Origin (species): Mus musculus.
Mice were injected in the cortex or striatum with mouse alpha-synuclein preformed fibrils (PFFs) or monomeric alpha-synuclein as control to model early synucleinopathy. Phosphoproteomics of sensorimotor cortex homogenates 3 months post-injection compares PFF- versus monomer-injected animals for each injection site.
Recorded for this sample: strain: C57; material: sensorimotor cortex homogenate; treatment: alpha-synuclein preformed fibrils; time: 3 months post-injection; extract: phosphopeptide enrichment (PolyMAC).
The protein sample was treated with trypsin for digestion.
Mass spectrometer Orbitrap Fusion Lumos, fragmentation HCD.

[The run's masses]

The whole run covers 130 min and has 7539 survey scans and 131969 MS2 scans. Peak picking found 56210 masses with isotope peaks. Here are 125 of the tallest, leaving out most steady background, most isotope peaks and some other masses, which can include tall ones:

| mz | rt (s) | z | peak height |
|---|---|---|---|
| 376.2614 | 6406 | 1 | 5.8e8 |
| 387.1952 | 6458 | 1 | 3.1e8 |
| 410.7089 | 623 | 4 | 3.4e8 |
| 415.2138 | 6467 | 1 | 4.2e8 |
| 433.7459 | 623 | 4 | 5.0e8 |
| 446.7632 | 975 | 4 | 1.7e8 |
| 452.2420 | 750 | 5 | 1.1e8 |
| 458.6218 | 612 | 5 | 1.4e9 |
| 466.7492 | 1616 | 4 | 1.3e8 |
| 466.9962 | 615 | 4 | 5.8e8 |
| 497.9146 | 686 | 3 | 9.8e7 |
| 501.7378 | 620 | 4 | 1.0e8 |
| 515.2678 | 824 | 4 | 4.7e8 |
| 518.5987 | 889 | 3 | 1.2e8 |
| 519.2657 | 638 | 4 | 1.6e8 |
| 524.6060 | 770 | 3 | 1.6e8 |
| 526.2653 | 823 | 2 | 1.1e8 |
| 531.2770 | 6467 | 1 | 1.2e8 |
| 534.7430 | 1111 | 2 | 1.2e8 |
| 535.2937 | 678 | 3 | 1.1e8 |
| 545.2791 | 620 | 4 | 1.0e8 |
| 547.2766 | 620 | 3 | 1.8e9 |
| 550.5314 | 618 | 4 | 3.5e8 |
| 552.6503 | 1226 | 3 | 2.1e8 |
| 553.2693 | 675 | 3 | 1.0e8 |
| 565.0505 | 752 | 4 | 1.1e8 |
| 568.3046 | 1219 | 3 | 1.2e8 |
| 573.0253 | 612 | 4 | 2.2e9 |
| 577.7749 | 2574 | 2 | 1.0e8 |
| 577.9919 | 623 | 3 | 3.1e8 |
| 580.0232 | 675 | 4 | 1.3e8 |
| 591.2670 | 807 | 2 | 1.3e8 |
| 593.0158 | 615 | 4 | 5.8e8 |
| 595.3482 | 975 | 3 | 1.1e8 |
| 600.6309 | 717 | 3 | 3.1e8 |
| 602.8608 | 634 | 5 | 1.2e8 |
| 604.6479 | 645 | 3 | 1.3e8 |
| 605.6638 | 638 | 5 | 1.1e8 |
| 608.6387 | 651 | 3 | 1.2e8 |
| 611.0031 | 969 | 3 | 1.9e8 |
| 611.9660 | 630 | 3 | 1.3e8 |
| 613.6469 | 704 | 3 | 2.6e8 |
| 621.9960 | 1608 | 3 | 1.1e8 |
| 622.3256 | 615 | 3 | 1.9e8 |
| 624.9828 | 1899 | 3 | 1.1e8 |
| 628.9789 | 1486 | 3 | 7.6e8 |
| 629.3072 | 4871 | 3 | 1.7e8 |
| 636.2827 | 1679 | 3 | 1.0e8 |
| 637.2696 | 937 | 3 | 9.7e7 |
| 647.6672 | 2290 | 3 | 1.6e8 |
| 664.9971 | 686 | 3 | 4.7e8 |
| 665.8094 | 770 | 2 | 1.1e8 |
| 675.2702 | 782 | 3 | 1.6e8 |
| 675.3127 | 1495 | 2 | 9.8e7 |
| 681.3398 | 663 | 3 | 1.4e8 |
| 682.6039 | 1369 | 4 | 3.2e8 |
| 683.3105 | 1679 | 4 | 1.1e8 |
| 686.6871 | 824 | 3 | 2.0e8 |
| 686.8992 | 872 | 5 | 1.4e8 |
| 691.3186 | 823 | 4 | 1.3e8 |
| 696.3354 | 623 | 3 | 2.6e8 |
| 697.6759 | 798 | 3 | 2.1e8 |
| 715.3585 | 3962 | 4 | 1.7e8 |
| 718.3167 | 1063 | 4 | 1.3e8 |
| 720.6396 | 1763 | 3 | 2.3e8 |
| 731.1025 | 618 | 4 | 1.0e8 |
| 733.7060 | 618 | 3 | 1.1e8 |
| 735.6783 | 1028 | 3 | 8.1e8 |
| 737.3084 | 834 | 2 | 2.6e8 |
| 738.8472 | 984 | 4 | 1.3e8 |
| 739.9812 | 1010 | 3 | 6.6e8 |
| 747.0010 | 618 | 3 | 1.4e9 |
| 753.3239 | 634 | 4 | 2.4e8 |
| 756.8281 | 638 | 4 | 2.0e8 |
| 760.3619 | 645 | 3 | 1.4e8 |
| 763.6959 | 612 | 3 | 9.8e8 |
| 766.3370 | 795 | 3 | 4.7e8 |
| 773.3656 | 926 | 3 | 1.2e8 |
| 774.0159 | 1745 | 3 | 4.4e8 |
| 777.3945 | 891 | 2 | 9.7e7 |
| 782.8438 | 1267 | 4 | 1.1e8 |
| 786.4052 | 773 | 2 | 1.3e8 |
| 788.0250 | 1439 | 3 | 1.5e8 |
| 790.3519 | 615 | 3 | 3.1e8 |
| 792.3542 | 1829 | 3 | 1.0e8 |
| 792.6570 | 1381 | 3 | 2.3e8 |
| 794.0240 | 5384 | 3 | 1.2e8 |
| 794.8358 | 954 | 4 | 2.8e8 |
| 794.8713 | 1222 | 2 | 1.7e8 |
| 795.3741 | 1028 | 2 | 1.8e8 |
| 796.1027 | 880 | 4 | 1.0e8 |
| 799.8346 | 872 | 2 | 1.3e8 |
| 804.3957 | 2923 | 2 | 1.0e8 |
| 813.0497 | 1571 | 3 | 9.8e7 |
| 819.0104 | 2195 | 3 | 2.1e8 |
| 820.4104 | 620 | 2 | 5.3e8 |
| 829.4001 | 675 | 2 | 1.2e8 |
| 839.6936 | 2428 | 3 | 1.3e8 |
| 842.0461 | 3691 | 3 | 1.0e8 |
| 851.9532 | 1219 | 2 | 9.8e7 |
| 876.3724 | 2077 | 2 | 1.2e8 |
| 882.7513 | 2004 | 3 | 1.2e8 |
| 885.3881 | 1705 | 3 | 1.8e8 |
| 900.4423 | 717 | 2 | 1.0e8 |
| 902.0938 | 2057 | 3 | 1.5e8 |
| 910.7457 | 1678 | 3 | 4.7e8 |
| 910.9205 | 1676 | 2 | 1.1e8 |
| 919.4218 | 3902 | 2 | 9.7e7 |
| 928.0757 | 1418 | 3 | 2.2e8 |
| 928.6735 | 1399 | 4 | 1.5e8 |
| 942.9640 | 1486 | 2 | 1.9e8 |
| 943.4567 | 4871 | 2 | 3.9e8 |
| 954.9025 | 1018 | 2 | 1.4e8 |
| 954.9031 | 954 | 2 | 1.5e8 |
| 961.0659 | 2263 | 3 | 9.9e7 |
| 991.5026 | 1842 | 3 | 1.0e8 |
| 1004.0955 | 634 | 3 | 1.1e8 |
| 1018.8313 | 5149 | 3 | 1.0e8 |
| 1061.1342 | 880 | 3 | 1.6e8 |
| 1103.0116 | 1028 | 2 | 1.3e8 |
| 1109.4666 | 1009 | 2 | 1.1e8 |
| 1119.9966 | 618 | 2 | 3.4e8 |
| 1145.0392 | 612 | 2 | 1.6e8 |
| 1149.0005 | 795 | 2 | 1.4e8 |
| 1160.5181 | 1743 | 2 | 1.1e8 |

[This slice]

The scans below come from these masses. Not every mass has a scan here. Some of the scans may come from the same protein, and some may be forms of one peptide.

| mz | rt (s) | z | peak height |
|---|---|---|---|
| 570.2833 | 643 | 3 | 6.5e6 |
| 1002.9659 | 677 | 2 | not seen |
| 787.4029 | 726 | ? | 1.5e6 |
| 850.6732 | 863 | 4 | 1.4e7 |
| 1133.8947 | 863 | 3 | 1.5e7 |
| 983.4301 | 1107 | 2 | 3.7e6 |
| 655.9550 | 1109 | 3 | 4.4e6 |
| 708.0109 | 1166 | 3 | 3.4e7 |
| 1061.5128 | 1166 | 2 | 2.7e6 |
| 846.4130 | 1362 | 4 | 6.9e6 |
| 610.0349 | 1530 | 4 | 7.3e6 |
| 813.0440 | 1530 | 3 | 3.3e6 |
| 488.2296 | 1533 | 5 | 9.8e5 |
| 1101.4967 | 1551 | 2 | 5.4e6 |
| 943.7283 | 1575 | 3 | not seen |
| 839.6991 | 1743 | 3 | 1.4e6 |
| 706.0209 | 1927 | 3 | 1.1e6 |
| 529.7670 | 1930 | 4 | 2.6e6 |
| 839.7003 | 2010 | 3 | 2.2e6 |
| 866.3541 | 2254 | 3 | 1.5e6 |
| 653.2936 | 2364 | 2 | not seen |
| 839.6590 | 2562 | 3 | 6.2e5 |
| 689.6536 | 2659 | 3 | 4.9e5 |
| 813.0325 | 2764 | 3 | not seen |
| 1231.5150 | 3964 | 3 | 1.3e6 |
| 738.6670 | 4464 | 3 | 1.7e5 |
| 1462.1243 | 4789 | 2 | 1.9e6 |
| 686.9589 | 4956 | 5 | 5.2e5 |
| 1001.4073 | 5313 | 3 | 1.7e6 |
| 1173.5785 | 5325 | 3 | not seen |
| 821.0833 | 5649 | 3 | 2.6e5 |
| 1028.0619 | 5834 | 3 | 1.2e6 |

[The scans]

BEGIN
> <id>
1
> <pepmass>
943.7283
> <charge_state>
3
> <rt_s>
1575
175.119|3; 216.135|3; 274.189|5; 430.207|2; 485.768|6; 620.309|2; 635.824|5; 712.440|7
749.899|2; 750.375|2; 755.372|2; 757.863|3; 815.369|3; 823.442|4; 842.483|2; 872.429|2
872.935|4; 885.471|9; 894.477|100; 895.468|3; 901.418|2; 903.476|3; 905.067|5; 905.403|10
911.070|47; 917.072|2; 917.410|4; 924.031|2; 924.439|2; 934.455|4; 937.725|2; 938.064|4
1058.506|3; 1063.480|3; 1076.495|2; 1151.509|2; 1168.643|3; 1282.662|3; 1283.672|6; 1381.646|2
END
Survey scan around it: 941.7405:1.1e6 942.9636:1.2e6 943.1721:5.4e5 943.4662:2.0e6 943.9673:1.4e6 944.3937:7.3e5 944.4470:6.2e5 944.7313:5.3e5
Candidates:
- RSADC(cam)S(ph)VQTDDEDNADWEQPVRR [65%]
- RSADC(cam)SVQT(ph)DDEDNADWEQPVRR [25%]
The doubt is over which residue is modified.
Assignments for the first candidate: y1 175.12; y7^2 485.77; y10^2 635.82; y12^2 757.86; y13^2 815.37; b4 430.21; y19-H3PO4^2 1151.51; parent-H3PO4^3 911.07; parent-H2O^3 937.73; parent-NH3^3 938.06

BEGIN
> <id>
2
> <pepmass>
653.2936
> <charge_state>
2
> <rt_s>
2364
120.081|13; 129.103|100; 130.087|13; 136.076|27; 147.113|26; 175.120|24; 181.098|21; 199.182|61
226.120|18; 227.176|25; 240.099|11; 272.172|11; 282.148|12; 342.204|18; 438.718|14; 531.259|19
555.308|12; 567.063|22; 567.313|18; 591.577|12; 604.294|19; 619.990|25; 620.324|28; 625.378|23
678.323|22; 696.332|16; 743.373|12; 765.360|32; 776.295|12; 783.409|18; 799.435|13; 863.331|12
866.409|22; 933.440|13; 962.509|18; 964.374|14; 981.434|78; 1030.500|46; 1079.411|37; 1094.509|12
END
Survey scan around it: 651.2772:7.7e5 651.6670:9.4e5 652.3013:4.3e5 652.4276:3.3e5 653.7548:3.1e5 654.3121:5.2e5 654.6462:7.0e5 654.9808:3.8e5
Candidates:
- LLDTSFAS(ph)SER [50%]
- LLDTSFASS(ph)ER [45%]
The doubt is over which residue is modified.
Assignments for the first candidate: y1 175.12; y6 776.30; y7 863.33; y8 964.37; y9 1079.41; b2 227.18; b3 342.20; y5-H3PO4 531.26; y6-H3PO4 678.32; y7-H3PO4 765.36; y8-H3PO4 866.41; y9-H3PO4 981.43; y10-H3PO4 1094.51; a2 199.18; imm. F 120.08

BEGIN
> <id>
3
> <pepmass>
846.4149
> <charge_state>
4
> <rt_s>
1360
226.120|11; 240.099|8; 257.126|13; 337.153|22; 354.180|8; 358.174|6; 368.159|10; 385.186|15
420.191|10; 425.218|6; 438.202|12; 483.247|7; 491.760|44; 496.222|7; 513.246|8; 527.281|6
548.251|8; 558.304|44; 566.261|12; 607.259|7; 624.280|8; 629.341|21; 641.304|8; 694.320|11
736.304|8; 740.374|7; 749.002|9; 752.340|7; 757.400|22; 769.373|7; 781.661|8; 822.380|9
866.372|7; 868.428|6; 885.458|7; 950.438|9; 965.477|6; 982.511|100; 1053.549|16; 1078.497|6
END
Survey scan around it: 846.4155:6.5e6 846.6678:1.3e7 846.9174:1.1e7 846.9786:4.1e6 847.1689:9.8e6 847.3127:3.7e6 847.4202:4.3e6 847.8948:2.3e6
Candidates:
- (pyro)-QPQTQQQQQQQQQQQGLGQQAPQQAPSQAR [90%]
Assignments: y5 558.30; y6 629.34; y7 757.40; y8 885.46; y9 982.51; y9^2 491.76; y10 1053.55; y10^2 527.28; b3 337.15; b4 438.20; b5 566.26; b6 694.32; b7 822.38; b8 950.44; b9 1078.50; y7-NH3 740.37; y8-NH3 868.43; y9-NH3 965.48; y9-NH3^2 483.25; b4-H2O 420.19; b5-H2O 548.25; int PQ 226.12; int QQ 257.13; int PQQ 354.18; int QTQ 358.17; int QQQ 385.19; int QQAP 425.22; int QQQQ 513.25

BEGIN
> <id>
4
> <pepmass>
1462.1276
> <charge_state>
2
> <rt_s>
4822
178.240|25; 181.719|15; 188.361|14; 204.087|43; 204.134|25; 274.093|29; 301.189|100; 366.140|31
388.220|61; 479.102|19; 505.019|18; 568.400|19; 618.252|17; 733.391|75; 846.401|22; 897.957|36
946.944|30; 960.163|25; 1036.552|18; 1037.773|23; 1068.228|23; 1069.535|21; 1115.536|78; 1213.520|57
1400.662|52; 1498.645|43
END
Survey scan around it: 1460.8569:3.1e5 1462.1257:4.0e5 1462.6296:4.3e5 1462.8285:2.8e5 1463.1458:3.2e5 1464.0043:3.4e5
Candidates:
- GYSYFTGSS(ph)PPLSPSTPSES(ph)PTFSPGK with an M+1 precursor [50%]
- GYSYFTGS(ph)SPPLSPSTPSES(ph)PTFSPGK with an M+1 precursor [10%]
- GYSYFT(ph)GSSPPLSPSTPSES(ph)PTFSPGK with an M+1 precursor [5%]
- GYSYFTGSS(ph)PPLSPSTPS(ph)ESPTFSPGK with an M+1 precursor [5%]
The doubt is over which residue is modified.
Assignments for the first candidate: y2 204.13; y3 301.19; y4 388.22; y7 733.39; y11 1213.52; y14 1498.65; y18^2 946.94; b5 618.25; y11-H3PO4 1115.54; y14-H3PO4 1400.66; y18-H3PO4^2 897.96

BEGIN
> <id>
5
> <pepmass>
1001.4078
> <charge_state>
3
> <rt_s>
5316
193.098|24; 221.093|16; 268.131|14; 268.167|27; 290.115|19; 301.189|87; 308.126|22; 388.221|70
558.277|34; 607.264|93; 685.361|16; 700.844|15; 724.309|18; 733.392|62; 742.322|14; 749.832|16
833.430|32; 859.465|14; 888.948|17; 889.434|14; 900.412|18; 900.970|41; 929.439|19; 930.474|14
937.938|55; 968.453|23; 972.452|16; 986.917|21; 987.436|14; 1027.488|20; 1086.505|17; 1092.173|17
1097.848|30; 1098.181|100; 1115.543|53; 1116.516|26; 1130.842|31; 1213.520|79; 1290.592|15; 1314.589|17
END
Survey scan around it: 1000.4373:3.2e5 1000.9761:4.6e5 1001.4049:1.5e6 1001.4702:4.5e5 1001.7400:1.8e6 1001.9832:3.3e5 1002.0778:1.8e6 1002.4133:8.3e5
Candidates:
- GYSYFTGS(ph)SPPLS(ph)PSTPSES(ph)PTFSPGK [35%]
- GYSYFTGSS(ph)PPLS(ph)PSTPS(ph)ESPTFSPGK [35%]
- GYSYFT(ph)GSSPPLS(ph)PSTPS(ph)ESPTFSPGK [10%]
- GYSYFTGS(ph)SPPLS(ph)PSTPS(ph)ESPTFSPGK [5%]
The doubt is over which residue is modified.
Assignments for the first candidate: y3 301.19; y4 388.22; y7 733.39; y11 1213.52; y11^2 607.26; y14^2 749.83; b2 221.09; b3 308.13; y11-H3PO4 1115.54; y11-H3PO4^2 558.28; y14-H3PO4^2 700.84; y18-H3PO4^2 937.94; b3-H2O 290.12; a2 193.10

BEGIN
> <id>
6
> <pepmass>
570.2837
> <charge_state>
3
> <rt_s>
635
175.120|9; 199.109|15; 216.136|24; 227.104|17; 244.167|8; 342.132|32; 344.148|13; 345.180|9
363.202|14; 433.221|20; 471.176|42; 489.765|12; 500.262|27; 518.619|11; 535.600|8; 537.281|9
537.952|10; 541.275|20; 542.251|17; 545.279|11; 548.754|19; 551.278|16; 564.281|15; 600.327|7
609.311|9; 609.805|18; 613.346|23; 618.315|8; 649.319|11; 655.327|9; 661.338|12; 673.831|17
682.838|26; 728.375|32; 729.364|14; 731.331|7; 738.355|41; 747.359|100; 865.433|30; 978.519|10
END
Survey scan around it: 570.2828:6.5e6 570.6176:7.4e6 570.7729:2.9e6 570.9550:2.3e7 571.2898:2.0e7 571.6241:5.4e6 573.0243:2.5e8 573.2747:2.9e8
Candidates:
- SKEEQELHDIHSTR [99%]
Assignments: y1 175.12; y3 363.20; y4 500.26; y5 613.35; y6 728.38; y7 865.43; y7^2 433.22; y8 978.52; y8^2 489.77; y10^2 618.32; y11^2 682.84; y12^2 747.36; y13^3 541.28; b2 216.14; b3 345.18; b6 731.33; b9^2 548.75; b11^2 673.83; y9-H2O^2 545.28; y10-H2O^2 609.31; y10-NH3^2 609.81; y12-H2O^2 738.36; b2-NH3 199.11; parent-H2O^3 564.28

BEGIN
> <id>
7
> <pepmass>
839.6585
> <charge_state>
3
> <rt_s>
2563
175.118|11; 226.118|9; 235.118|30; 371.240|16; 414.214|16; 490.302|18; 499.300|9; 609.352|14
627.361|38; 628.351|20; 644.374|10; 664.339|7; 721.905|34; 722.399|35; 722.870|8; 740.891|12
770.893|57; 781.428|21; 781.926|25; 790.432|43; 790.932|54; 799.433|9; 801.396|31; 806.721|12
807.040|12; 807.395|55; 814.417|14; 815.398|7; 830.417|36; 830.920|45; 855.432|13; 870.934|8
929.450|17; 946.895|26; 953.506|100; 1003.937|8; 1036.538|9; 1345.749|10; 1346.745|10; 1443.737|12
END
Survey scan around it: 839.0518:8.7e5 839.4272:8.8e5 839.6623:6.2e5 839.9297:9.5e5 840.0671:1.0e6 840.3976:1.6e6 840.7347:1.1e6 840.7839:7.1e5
Candidates:
- S(ph)ADC(cam)SVQTDDEDNADWEQPVR [60%]
- SADC(cam)S(ph)VQTDDEDNADWEQPVR [25%]
The doubt is over which residue is modified.
Assignments for the first candidate: y1 175.12; y3 371.24; y4 499.30; y5 628.35; y6 814.42; y7 929.45

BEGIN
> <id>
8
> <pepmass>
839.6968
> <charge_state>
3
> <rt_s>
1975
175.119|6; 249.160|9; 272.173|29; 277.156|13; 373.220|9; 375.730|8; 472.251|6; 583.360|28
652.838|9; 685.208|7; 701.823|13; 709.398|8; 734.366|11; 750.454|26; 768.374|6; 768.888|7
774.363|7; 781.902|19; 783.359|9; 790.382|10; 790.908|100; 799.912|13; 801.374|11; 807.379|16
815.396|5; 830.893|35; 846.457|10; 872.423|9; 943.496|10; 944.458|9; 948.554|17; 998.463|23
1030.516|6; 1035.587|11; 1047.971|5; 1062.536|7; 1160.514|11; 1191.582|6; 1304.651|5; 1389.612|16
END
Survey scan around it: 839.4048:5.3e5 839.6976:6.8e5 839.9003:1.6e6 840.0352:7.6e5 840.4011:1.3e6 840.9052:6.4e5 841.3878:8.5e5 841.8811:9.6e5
Candidates:
- S(ph)NSQC(cam)DSHDEEISPTPPNPVVK [30%]
- SNS(ph)QC(cam)DSHDEEISPTPPNPVVK [15%]
- SNSQC(cam)DS(ph)HDEEISPTPPNPVVK [10%]
The doubt is over which residue is modified.
Assignments for the first candidate: y7 750.45; y7^2 375.73; y9 948.55; y10 1035.59; b11^2 685.21

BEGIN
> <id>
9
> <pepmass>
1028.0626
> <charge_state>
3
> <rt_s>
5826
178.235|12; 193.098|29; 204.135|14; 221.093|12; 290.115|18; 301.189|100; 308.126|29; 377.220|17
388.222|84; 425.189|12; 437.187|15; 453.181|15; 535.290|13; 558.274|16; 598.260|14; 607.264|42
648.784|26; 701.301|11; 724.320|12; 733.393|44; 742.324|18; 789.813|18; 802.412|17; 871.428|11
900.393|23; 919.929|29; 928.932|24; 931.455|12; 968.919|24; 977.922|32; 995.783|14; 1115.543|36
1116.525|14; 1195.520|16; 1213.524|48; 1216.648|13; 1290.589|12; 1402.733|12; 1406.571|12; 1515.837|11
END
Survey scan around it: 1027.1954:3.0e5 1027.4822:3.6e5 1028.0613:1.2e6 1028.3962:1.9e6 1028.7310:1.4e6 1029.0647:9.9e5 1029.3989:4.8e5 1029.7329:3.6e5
Candidates:
- GYSYFTGSS(ph)PPLS(ph)PS(ph)TPSES(ph)PTFSPGK [60%]
- GYSYFTGS(ph)SPPLS(ph)PS(ph)TPSES(ph)PTFSPGK [10%]
- GYSYFTGS(ph)S(ph)PPLSPST(ph)PSES(ph)PTFSPGK [10%]
The doubt is over which residue is modified.
Assignments for the first candidate: y2 204.14; y3 301.19; y4 388.22; y5 535.29; y7 733.39; y8 900.39; y11 1213.52; y11^2 607.26; y14^2 789.81; b2 221.09; b3 308.13; y8-H3PO4 802.41; y9-H3PO4 931.46; y11-H3PO4 1115.54; y11-H2O 1195.52; y11-H3PO4^2 558.27; y11-H2O^2 598.26; y12-H2O^2 648.78; y18-H3PO4^2 977.92; b3-H2O 290.12; b4-H2O 453.18; b6-H2O 701.30; b13-H3PO4 1406.57; a2 193.10

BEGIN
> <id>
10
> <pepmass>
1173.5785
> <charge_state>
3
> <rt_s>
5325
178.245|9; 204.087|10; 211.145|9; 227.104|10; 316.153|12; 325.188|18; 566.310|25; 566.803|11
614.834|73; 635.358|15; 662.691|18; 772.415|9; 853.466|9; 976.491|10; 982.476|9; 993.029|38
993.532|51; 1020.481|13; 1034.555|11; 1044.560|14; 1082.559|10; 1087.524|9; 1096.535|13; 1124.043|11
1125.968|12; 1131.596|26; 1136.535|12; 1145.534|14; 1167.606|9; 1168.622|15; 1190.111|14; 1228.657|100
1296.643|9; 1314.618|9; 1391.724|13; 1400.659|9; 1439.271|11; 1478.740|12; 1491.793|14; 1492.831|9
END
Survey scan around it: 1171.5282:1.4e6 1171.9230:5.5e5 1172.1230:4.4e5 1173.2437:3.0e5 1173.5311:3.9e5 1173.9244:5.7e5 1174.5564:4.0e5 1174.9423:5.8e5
Candidates:
- ISKFS(ph)PIEEAKDVESDLASYPPPTVSSSLTSR with an M+1 precursor [45%]
- IS(ph)KFSPIEEAKDVESDLASYPPPTVSSSLTSR with an M+1 precursor [10%]
The doubt is over which residue is modified.
Assignments for the first candidate: y10 1034.56; y11 1131.60; y11^2 566.31; y12 1228.66; y12^2 614.83; y13 1391.72; y14 1478.74; b8 982.48; b18^2 1020.48; b20^2 1145.53; b20-H3PO4^2 1096.54; b20-H2O^2 1136.54; int PI 211.15; int VES 316.15

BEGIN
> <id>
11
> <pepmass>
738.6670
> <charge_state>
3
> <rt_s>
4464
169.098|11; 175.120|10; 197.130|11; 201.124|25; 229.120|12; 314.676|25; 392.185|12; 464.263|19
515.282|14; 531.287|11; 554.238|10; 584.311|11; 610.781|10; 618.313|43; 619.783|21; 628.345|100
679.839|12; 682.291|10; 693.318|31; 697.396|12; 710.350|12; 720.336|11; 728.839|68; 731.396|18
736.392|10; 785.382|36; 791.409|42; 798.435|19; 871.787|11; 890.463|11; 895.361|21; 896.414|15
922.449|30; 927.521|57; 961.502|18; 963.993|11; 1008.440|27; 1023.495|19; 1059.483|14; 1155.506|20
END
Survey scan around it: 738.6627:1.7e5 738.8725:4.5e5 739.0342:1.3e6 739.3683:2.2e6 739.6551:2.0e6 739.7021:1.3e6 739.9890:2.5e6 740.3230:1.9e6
Candidates:
- DKPM(ox)YDEIFYTLS(ph)PVDGK [90%]
Assignments: y5 515.28; y6 682.29; y8 896.41; y9 1059.48; b7 895.36; b8 1008.44; b9 1155.51; y6-H3PO4 584.31; y7-H3PO4 697.40; y8-H3PO4 798.44; y9-H3PO4 961.50
Looks chimeric with: DLYANTVLSGGTTMYPGIADR [z=3] - y1 175.12; b2 229.12; b3 392.19; y6 628.35; y7 791.41; b8 890.46; y8 922.45; y9 1023.50

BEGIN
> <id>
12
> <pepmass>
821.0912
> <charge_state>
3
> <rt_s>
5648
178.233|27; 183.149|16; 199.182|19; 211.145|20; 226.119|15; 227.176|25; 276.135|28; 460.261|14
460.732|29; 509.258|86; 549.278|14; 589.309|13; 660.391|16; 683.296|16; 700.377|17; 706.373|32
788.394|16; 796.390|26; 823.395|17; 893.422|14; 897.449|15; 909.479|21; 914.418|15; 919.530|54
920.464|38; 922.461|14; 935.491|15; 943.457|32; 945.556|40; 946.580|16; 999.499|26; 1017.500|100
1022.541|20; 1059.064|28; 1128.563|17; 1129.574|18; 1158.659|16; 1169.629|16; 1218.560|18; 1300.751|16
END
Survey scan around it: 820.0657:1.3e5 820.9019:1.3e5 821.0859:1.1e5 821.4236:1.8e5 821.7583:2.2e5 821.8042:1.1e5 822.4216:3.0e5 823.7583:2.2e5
Candidates:
- LLPIDGANDLFFQPPPLT(ph)PTSK [40%]
- LLPIDGANDLFFQPPPLTPTS(ph)K [30%]
- LLPIDGANDLFFQPPPLTPT(ph)SK [20%]
The doubt is over which residue is modified.
Assignments for the first candidate: y7 823.40; y8 920.46; y8^2 460.73; y9 1017.50; y9^2 509.26; b2 227.18; b9 909.48; b10 1022.54; b11 1169.63; y9-H3PO4 919.53; y9-H2O 999.50; y9-H3PO4^2 460.26; y10-NH3 1128.56; a2 199.18; int LP-CO 183.15; int LP 211.15; int QP 226.12; int FQ 276.14; y10-NH3 isotope 1129.57

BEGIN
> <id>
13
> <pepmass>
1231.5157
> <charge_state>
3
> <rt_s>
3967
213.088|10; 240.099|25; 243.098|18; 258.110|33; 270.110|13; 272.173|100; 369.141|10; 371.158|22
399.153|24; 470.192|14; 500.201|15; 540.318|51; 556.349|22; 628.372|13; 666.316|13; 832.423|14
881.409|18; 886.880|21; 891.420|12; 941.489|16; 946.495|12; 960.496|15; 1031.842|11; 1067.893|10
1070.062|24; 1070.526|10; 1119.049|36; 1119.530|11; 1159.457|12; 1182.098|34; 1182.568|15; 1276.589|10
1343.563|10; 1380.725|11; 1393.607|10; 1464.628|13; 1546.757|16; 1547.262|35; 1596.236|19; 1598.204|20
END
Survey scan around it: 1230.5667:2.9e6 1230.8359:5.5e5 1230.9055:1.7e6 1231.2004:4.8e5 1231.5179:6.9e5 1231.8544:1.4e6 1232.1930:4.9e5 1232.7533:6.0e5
Candidates:
- DPGEPAVLEGPTLPC(cam)C(cam)YGRGEEESEEDS(ph)YDPR with an M+2 precursor [35%]
- DPGEPAVLEGPTLPC(cam)C(cam)YGRGEEES(ph)EEDSYDPR with an M+2 precursor [15%]
The doubt is over which residue is modified.
Assignments for the first candidate: y2 272.17; b2 213.09; b3 270.11; b4 399.15; b7 666.32; a4 371.16

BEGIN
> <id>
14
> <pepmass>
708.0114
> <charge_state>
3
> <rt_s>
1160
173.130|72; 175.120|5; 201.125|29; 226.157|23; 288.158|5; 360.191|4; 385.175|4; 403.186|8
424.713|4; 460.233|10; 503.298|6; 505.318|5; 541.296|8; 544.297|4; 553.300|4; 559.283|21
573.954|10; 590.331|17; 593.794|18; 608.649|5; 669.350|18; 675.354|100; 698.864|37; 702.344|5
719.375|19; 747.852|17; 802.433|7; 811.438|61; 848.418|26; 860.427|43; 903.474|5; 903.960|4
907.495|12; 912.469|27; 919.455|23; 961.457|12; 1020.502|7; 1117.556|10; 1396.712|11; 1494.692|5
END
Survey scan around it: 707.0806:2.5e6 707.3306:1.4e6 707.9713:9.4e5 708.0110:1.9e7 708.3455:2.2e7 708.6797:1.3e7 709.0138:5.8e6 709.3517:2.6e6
Candidates:
- SLSDPKPLS(ph)PTAEESAKER [99%]
Assignments: y1 175.12; y4 503.30; y5 590.33; y6 719.38; y6^2 360.19; y7 848.42; y7^2 424.71; y8 919.46; y8^2 460.23; y9 1020.50; y10 1117.56; y10^2 559.28; y13 1494.69; y13^2 747.85; y15^2 860.43; y17^2 961.46; b2 201.13; b3 288.16; b4 403.19; y11-H3PO4^2 593.79; y13-H3PO4 1396.71; y13-H3PO4^2 698.86; y15-H3PO4^2 811.44; y17-H3PO4^2 912.47; b4-H2O 385.18; b9-H3PO4 907.50; b11-H3PO4^2 553.30; a2 173.13; parent-H3PO4^3 675.35; parent-NH3^3 702.34; int PK 226.16

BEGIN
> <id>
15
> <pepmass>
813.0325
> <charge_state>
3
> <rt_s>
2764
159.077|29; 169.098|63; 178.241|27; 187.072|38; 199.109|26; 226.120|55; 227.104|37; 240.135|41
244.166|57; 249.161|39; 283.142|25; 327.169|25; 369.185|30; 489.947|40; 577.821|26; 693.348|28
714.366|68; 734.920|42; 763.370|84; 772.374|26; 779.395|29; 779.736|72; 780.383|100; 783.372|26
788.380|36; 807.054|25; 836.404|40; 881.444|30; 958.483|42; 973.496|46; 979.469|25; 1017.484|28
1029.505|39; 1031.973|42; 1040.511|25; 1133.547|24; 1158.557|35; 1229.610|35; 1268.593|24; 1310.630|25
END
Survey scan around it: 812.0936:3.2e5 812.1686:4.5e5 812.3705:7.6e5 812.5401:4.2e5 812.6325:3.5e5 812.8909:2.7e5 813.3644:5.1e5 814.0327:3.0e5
Candidates:
- LYSS(ph)M(ox)SDTNLAEAGLNYHAQR [30%]
- LYS(ph)SM(ox)SDTNLAEAGLNYHAQR [30%]
- LYSSM(ox)S(ph)DTNLAEAGLNYHAQR [25%]
The doubt is over which residue is modified.
Assignments for the first candidate: y6 788.38; y8 958.48; y9 1029.51; y10 1158.56; y11 1229.61; y14^2 779.40; y19-H3PO4^2 1031.97; a2 249.16

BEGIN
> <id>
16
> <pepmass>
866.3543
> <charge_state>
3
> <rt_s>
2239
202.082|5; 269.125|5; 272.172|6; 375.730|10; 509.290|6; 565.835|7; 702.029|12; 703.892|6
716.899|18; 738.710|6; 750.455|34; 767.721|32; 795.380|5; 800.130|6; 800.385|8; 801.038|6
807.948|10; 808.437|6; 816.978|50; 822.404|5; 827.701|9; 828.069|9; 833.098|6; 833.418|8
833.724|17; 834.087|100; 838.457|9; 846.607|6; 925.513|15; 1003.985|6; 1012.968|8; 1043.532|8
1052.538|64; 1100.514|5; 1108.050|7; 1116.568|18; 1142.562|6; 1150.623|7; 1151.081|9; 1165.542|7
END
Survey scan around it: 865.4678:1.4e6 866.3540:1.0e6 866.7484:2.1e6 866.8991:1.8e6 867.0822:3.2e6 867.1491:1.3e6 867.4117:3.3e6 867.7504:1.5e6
Candidates:
- SNS(ph)QC(cam)DSHDEEIS(ph)PTPPNPVVK [30%]
- SNSQC(cam)DS(ph)HDEEIS(ph)PTPPNPVVK [15%]
- S(ph)NSQC(cam)DSHDEEIS(ph)PTPPNPVVK [5%]
The doubt is over which residue is modified.
Assignments for the first candidate: y7 750.46; y7^2 375.73; b2 202.08; y10-H3PO4^2 509.29; y11-H3PO4^2 565.84

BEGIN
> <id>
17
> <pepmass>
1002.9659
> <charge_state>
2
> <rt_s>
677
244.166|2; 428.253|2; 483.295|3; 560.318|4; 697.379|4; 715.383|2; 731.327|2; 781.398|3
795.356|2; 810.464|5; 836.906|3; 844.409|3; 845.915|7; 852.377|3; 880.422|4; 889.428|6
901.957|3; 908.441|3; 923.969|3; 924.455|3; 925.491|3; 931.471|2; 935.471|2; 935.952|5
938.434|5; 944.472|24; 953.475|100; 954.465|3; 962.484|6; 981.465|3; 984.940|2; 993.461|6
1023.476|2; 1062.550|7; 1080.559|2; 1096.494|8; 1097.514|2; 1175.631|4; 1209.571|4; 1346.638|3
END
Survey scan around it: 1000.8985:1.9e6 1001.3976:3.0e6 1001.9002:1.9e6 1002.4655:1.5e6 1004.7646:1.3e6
Candidates:
- SKEEQELHDIHS(ph)TRSK with an M+1 precursor [60%]
- SKEEQELHDIHST(ph)RSK with an M+1 precursor [35%]
The doubt is over which residue is modified.
Assignments for the first candidate: y6 795.36; y7 908.44; y8 1023.48; b6 731.33; b7 844.41; b8 981.47; b9 1096.49; b10 1209.57; b11 1346.64; y5-H3PO4 560.32; y6-H3PO4 697.38; y7-H3PO4 810.46; y8-H3PO4 925.49; y9-H3PO4 1062.55; y10-H3PO4 1175.63; y13-H3PO4^2 781.40; y14-H3PO4^2 845.92; b14-H3PO4^2 836.91; b15-H3PO4^2 880.42; parent-H3PO4^2 953.48; parent-H2O^2 993.46

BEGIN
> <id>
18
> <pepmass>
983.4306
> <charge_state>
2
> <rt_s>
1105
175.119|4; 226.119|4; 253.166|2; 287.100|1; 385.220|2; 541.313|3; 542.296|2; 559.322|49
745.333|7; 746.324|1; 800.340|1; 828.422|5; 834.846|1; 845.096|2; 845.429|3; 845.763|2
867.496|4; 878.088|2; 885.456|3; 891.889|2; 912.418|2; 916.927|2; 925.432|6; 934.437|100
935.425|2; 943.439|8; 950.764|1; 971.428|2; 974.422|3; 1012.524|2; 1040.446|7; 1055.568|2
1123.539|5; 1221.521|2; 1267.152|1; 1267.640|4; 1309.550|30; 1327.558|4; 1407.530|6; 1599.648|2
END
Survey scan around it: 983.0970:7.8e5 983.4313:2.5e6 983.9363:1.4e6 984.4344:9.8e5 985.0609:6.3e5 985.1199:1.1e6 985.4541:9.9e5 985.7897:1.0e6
Candidates:
- LRDAC(cam)EPES(ph)GPDPSTVR [90%]
Assignments: y1 175.12; y5 559.32; y8 828.42; y11 1221.52; b3 385.22; b6 745.33; b8 971.43; b12 1407.53; y5-H2O 541.31; y5-NH3 542.30; y11-H3PO4 1123.54; b2-NH3 253.17; b9-H3PO4 1040.45; b12-H3PO4 1309.55; a8 943.44; parent-H3PO4^2 934.44; parent-H2O^2 974.42

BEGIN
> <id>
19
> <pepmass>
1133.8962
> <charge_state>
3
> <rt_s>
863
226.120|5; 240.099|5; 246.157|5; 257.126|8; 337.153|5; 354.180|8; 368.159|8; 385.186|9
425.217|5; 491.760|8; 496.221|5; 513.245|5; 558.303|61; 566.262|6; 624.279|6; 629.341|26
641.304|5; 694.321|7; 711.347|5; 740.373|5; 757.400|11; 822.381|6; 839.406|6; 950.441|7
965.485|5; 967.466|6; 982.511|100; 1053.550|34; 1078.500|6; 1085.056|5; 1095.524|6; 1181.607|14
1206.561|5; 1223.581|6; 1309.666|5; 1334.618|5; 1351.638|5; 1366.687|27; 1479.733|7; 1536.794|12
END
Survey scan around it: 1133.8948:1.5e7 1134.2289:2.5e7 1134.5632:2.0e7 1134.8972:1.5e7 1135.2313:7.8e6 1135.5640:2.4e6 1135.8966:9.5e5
Compared with scan 3, the neutral mass is about 17.04 Da heavier. Shared peaks include that scan's y5, y6, y7, y9, y9^2 and y10. Moved by the same mass: that scan's b3 to 354.18, b6 to 711.35, b7 to 839.41, b8 to 967.47, b9 to 1095.52.
Candidates:
- QPQTQQQQQQQQQQQGLGQQAPQQAPSQAR [99%]
Assignments: y2 246.16; y5 558.30; y6 629.34; y7 757.40; y9 982.51; y9^2 491.76; y10 1053.55; y11 1181.61; y12 1309.67; y13 1366.69; y15 1536.79; b2 226.12; b3 354.18; b6 711.35; b7 839.41; b8 967.47; b9 1095.52; b10 1223.58; b11 1351.64; y7-NH3 740.37; y9-NH3 965.49; b3-NH3 337.15; b5-NH3 566.26; b6-NH3 694.32; b7-NH3 822.38; b8-NH3 950.44; b9-NH3 1078.50; b10-NH3 1206.56; b11-NH3 1334.62; int QQ 257.13; int QQQ 385.19; int QQAP 425.22; int QQQQ 513.25

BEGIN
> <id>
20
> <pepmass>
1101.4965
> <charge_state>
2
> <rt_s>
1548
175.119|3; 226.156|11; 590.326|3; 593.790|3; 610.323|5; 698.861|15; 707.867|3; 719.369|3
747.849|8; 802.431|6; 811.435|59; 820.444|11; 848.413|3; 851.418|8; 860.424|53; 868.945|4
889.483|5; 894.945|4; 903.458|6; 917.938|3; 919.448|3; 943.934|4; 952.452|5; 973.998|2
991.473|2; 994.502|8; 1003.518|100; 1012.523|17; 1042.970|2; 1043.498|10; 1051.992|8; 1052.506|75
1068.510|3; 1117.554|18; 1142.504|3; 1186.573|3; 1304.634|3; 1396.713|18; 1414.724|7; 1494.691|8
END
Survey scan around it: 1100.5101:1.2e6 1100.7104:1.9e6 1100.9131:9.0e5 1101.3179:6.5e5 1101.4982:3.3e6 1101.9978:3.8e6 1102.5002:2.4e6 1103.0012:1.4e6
Relative to scan 14, this peptide measures about 79.97 Da heavier. The peaks in common include scan 14's y5, y6, y7, y8, y10, y13, y13^2 and y15^2.
Candidates:
- SLS(ph)DPKPLS(ph)PTAEESAKER [70%]
- S(ph)LSDPKPLS(ph)PTAEESAKER [30%]
The doubt is over which residue is modified.
Assignments for the first candidate: y1 175.12; y5 590.33; y6 719.37; y7 848.41; y8 919.45; y10 1117.55; y13 1494.69; y13^2 747.85; y15^2 860.42; y16^2 917.94; y11-H3PO4 1186.57; y11-H3PO4^2 593.79; y13-H3PO4 1396.71; y13-H3PO4^2 698.86; y15-H3PO4^2 811.44; y15-H2O^2 851.42; y16-H3PO4^2 868.95; y17-H3PO4^2 952.45; b6-H3PO4 610.32; parent-H3PO4^2 1052.51; int PK 226.16

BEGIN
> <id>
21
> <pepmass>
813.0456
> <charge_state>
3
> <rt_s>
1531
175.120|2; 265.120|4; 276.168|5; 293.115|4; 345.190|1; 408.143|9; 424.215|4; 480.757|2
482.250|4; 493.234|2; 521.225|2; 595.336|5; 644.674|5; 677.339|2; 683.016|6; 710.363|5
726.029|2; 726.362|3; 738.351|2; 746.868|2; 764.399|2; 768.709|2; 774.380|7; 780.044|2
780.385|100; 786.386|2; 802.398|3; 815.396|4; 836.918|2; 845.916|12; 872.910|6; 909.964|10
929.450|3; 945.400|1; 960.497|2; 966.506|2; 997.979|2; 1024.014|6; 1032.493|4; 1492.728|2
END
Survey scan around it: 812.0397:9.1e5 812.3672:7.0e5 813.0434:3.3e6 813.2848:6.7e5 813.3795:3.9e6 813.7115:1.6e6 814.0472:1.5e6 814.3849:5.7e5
Candidates:
- YEDIKSKEEQELHDIHS(ph)TR [98%]
Assignments: y1 175.12; y2 276.17; y7 945.40; b2 293.12; b3 408.14; b4 521.23; b12 1492.73; b12^2 746.87; b13^2 815.40; b14^2 872.91; b15^2 929.45; b16^2 997.98; y3-H3PO4 345.19; y4-H3PO4 482.25; y5-H3PO4 595.34; y6-H3PO4 710.36; y8-H3PO4^2 480.76; y13-H3PO4^2 802.40; y14-H3PO4^2 845.92; y15-H3PO4^2 909.96; y16-H3PO4^2 966.51; y17-H3PO4^2 1024.01; b7-NH3^2 424.22; b12-NH3^2 738.35; b17-H3PO4^2 1032.49; a2 265.12; a4 493.23; parent-H3PO4^3 780.39

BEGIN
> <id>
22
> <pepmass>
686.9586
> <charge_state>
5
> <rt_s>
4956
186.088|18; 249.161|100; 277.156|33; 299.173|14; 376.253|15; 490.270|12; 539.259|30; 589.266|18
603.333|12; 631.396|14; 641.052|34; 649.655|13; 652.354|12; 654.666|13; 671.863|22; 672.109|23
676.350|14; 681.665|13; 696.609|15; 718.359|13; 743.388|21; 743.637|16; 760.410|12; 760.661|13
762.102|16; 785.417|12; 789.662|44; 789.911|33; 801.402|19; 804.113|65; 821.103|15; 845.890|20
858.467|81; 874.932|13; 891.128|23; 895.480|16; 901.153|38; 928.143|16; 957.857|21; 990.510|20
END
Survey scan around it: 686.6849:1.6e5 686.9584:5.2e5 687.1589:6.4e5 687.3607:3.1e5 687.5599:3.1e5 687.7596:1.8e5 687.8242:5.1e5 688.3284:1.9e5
Candidates:
- YLGQGLQYGS(ph)FTDLRHPTDLLSHPLPLRR [25%]
- YLGQGLQY(ph)GSFTDLRHPTDLLSHPLPLRR [10%]
- YLGQGLQYGSFT(ph)DLRHPTDLLSHPLPLRR [10%]
- YLGQGLQYGSFTDLRHPTDLLS(ph)HPLPLRR [10%]
The doubt is over which residue is modified.
Assignments for the first candidate: y6^2 376.25; y16^3 641.05; y19^3 762.10; y22^3 891.13; y25^3 990.51; b2 277.16; b7 760.41; b7-NH3 743.39; a2 249.16; int LGQ 299.17

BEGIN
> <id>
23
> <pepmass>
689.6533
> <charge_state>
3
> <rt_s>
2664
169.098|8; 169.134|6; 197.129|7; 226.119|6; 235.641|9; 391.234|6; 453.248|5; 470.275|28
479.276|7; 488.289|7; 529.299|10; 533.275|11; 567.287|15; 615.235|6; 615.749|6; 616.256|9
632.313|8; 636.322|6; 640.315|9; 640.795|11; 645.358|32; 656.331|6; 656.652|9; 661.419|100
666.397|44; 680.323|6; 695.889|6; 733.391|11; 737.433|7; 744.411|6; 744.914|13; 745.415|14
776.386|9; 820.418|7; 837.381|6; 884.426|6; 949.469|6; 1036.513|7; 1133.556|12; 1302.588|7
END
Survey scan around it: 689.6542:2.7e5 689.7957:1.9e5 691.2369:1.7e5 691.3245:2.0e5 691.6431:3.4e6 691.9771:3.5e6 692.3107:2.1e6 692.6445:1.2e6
Candidates:
- SSPPLS(ph)PSTPSESPTFSPGK [35%]
- SS(ph)PPLSPSTPSESPTFSPGK [15%]
- S(ph)SPPLSPSTPSESPTFSPGK [15%]
- SSPPLSPS(ph)TPSESPTFSPGK [5%]
The doubt is over which residue is modified.
Assignments for the first candidate: y7 733.39; y8 820.42; y9 949.47; y10 1036.51; y11 1133.56; y11^2 567.29

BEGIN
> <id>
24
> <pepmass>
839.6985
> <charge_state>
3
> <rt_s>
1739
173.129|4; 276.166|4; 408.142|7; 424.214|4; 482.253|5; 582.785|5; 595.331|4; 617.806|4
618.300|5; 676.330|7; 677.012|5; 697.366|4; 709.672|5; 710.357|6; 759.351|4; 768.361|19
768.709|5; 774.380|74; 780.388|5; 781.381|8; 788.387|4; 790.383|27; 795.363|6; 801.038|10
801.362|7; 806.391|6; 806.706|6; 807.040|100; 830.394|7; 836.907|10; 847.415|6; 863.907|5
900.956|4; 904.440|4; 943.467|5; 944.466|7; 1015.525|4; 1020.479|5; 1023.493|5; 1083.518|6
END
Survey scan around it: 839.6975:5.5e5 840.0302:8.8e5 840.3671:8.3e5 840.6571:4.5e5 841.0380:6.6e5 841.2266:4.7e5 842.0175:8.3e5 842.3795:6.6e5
Candidates:
- YEDIKS(ph)KEEQELHDIHS(ph)TR [85%]
Assignments: y2 276.17; b3 408.14; y4-H3PO4 482.25; y5-H3PO4 595.33; y6-H3PO4 710.36; y7-H3PO4 847.42; y7-H3PO4^2 424.21; b13-H3PO4^2 806.39; b14-H3PO4^2 863.91; parent-H3PO4^3 807.04

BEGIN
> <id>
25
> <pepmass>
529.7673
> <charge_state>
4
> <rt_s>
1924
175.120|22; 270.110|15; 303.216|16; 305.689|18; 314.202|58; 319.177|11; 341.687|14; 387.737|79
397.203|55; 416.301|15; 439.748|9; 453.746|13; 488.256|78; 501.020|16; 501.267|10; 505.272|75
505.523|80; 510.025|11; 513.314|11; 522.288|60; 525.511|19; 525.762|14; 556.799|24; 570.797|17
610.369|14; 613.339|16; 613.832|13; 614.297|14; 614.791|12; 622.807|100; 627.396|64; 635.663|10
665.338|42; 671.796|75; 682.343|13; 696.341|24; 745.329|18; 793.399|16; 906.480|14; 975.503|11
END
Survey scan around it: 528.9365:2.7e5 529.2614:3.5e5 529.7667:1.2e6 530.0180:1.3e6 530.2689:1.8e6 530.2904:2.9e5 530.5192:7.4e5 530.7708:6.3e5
Candidates:
- IEREHQIS(ph)PGDFPNLKR [99%]
Assignments: y1 175.12; y2 303.22; y3 416.30; y5 627.40; y5^2 314.20; y6^2 387.74; y9^2 522.29; b5 665.34; b6 793.40; b6^2 397.20; b7 906.48; b7^2 453.75; b11^2 671.80; b12^2 745.33; y4-NH3 513.31; y5-NH3 610.37; y5-NH3^2 305.69; y10-H3PO4^2 556.80; y11-H3PO4^2 613.34; b8-H3PO4 975.50; b8-H3PO4^2 488.26; b11-H3PO4^2 622.81; b12-H3PO4^2 696.34; parent-H3PO4^4 505.27; parent-NH3^4 525.51; int PGD 270.11; parent-H3PO4^4 isotope 505.52; parent-NH3^4 isotope 525.76

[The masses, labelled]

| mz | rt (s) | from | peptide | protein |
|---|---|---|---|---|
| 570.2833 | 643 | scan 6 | SKEEQELHDIHSTR | Gpm6a |
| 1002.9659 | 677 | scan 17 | SKEEQELHDIHS(ph)TRSK with an M+1 precursor (site uncertain) | Gpm6a |
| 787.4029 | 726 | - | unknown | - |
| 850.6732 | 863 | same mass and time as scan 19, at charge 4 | QPQTQQQQQQQQQQQGLGQQAPQQAPSQAR | Bsn |
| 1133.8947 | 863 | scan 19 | QPQTQQQQQQQQQQQGLGQQAPQQAPSQAR | Bsn |
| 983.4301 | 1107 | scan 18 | LRDAC(cam)EPES(ph)GPDPSTVR | Bsn |
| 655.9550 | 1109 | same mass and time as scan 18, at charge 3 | LRDAC(cam)EPES(ph)GPDPSTVR | Bsn |
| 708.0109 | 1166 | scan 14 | SLSDPKPLS(ph)PTAEESAKER | Bsn |
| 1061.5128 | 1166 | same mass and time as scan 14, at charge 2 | SLSDPKPLS(ph)PTAEESAKER | Bsn |
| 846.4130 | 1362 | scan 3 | (pyro)-QPQTQQQQQQQQQQQGLGQQAPQQAPSQAR | Bsn |
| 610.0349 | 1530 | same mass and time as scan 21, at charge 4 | YEDIKSKEEQELHDIHS(ph)TR | Gpm6a |
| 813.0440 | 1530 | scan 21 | YEDIKSKEEQELHDIHS(ph)TR | Gpm6a |
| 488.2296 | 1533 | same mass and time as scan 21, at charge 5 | YEDIKSKEEQELHDIHS(ph)TR | Gpm6a |
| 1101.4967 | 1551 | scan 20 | SLS(ph)DPKPLS(ph)PTAEESAKER (site uncertain) | Bsn |
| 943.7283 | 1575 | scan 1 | RSADC(cam)S(ph)VQTDDEDNADWEQPVRR (site uncertain) | Bsn |
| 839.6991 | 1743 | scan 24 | YEDIKS(ph)KEEQELHDIHS(ph)TR | Gpm6a |
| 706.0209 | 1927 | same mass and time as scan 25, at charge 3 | IEREHQIS(ph)PGDFPNLKR | Ehd3 |
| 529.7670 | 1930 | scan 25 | IEREHQIS(ph)PGDFPNLKR | Ehd3 |
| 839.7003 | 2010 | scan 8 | S(ph)NSQC(cam)DSHDEEISPTPPNPVVK (only a guess) | Prkar1b, if the peptide is right |
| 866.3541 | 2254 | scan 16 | SNS(ph)QC(cam)DSHDEEIS(ph)PTPPNPVVK (only a guess) | Prkar1b, if the peptide is right |
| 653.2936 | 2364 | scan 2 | LLDTSFAS(ph)SER (site uncertain) | Bsn |
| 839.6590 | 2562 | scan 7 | S(ph)ADC(cam)SVQTDDEDNADWEQPVR (site uncertain) | Bsn |
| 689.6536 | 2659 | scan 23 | SSPPLS(ph)PSTPSESPTFSPGK (only a guess) | Bsn, if the peptide is right |
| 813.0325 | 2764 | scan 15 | LYSS(ph)M(ox)SDTNLAEAGLNYHAQR (site uncertain) | Bsn |
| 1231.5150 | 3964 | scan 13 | DPGEPAVLEGPTLPC(cam)C(cam)YGRGEEESEEDS(ph)YDPR with an M+2 precursor (only a guess) | Bsn, if the peptide is right |
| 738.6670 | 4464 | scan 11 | DKPM(ox)YDEIFYTLS(ph)PVDGK | Ehd3 |
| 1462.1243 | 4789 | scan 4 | GYSYFTGSS(ph)PPLSPSTPSES(ph)PTFSPGK with an M+1 precursor (uncertain) | Bsn, if the peptide is right |
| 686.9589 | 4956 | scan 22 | YLGQGLQYGS(ph)FTDLRHPTDLLSHPLPLRR (only a guess) | Bsn, if the peptide is right |
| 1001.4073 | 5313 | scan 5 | GYSYFTGS(ph)SPPLS(ph)PSTPSES(ph)PTFSPGK (site uncertain) | Bsn |
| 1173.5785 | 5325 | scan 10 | ISKFS(ph)PIEEAKDVESDLASYPPPTVSSSLTSR with an M+1 precursor (only a guess) | Bsn, if the peptide is right |
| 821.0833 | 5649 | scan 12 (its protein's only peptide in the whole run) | LLPIDGANDLFFQPPPLT(ph)PTSK (site uncertain) | Oga (rests on one peptide) |
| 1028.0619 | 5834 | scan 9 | GYSYFTGSS(ph)PPLS(ph)PS(ph)TPSES(ph)PTFSPGK (site uncertain) | Bsn |

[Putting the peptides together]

- Scans 1, 2, 3, 5, 7, 9, 14, 15, 18, 19 and 20: 8 peptides of Protein bassoon (Bsn, O88737). These scans cover residues 1474-1500, 1985-2005, 2570-2586, 2614-2636, 2815-2825, 2858-2876 and 3784-3813 of its 3942 residues. Scans 4, 10, 13, 22 and 23 may belong here too.
- Scans 6, 17, 21 and 24: 3 peptides of Neuronal membrane glycoprotein M6-a (Gpm6a, P35802). These scans cover residues 251-271 of its 278 residues.
- Scans 11 and 25: 2 peptides of EH domain-containing protein 3 (Ehd3, Q9QXY6). These scans cover residues 342-358 and 444-461 of its 535 residues.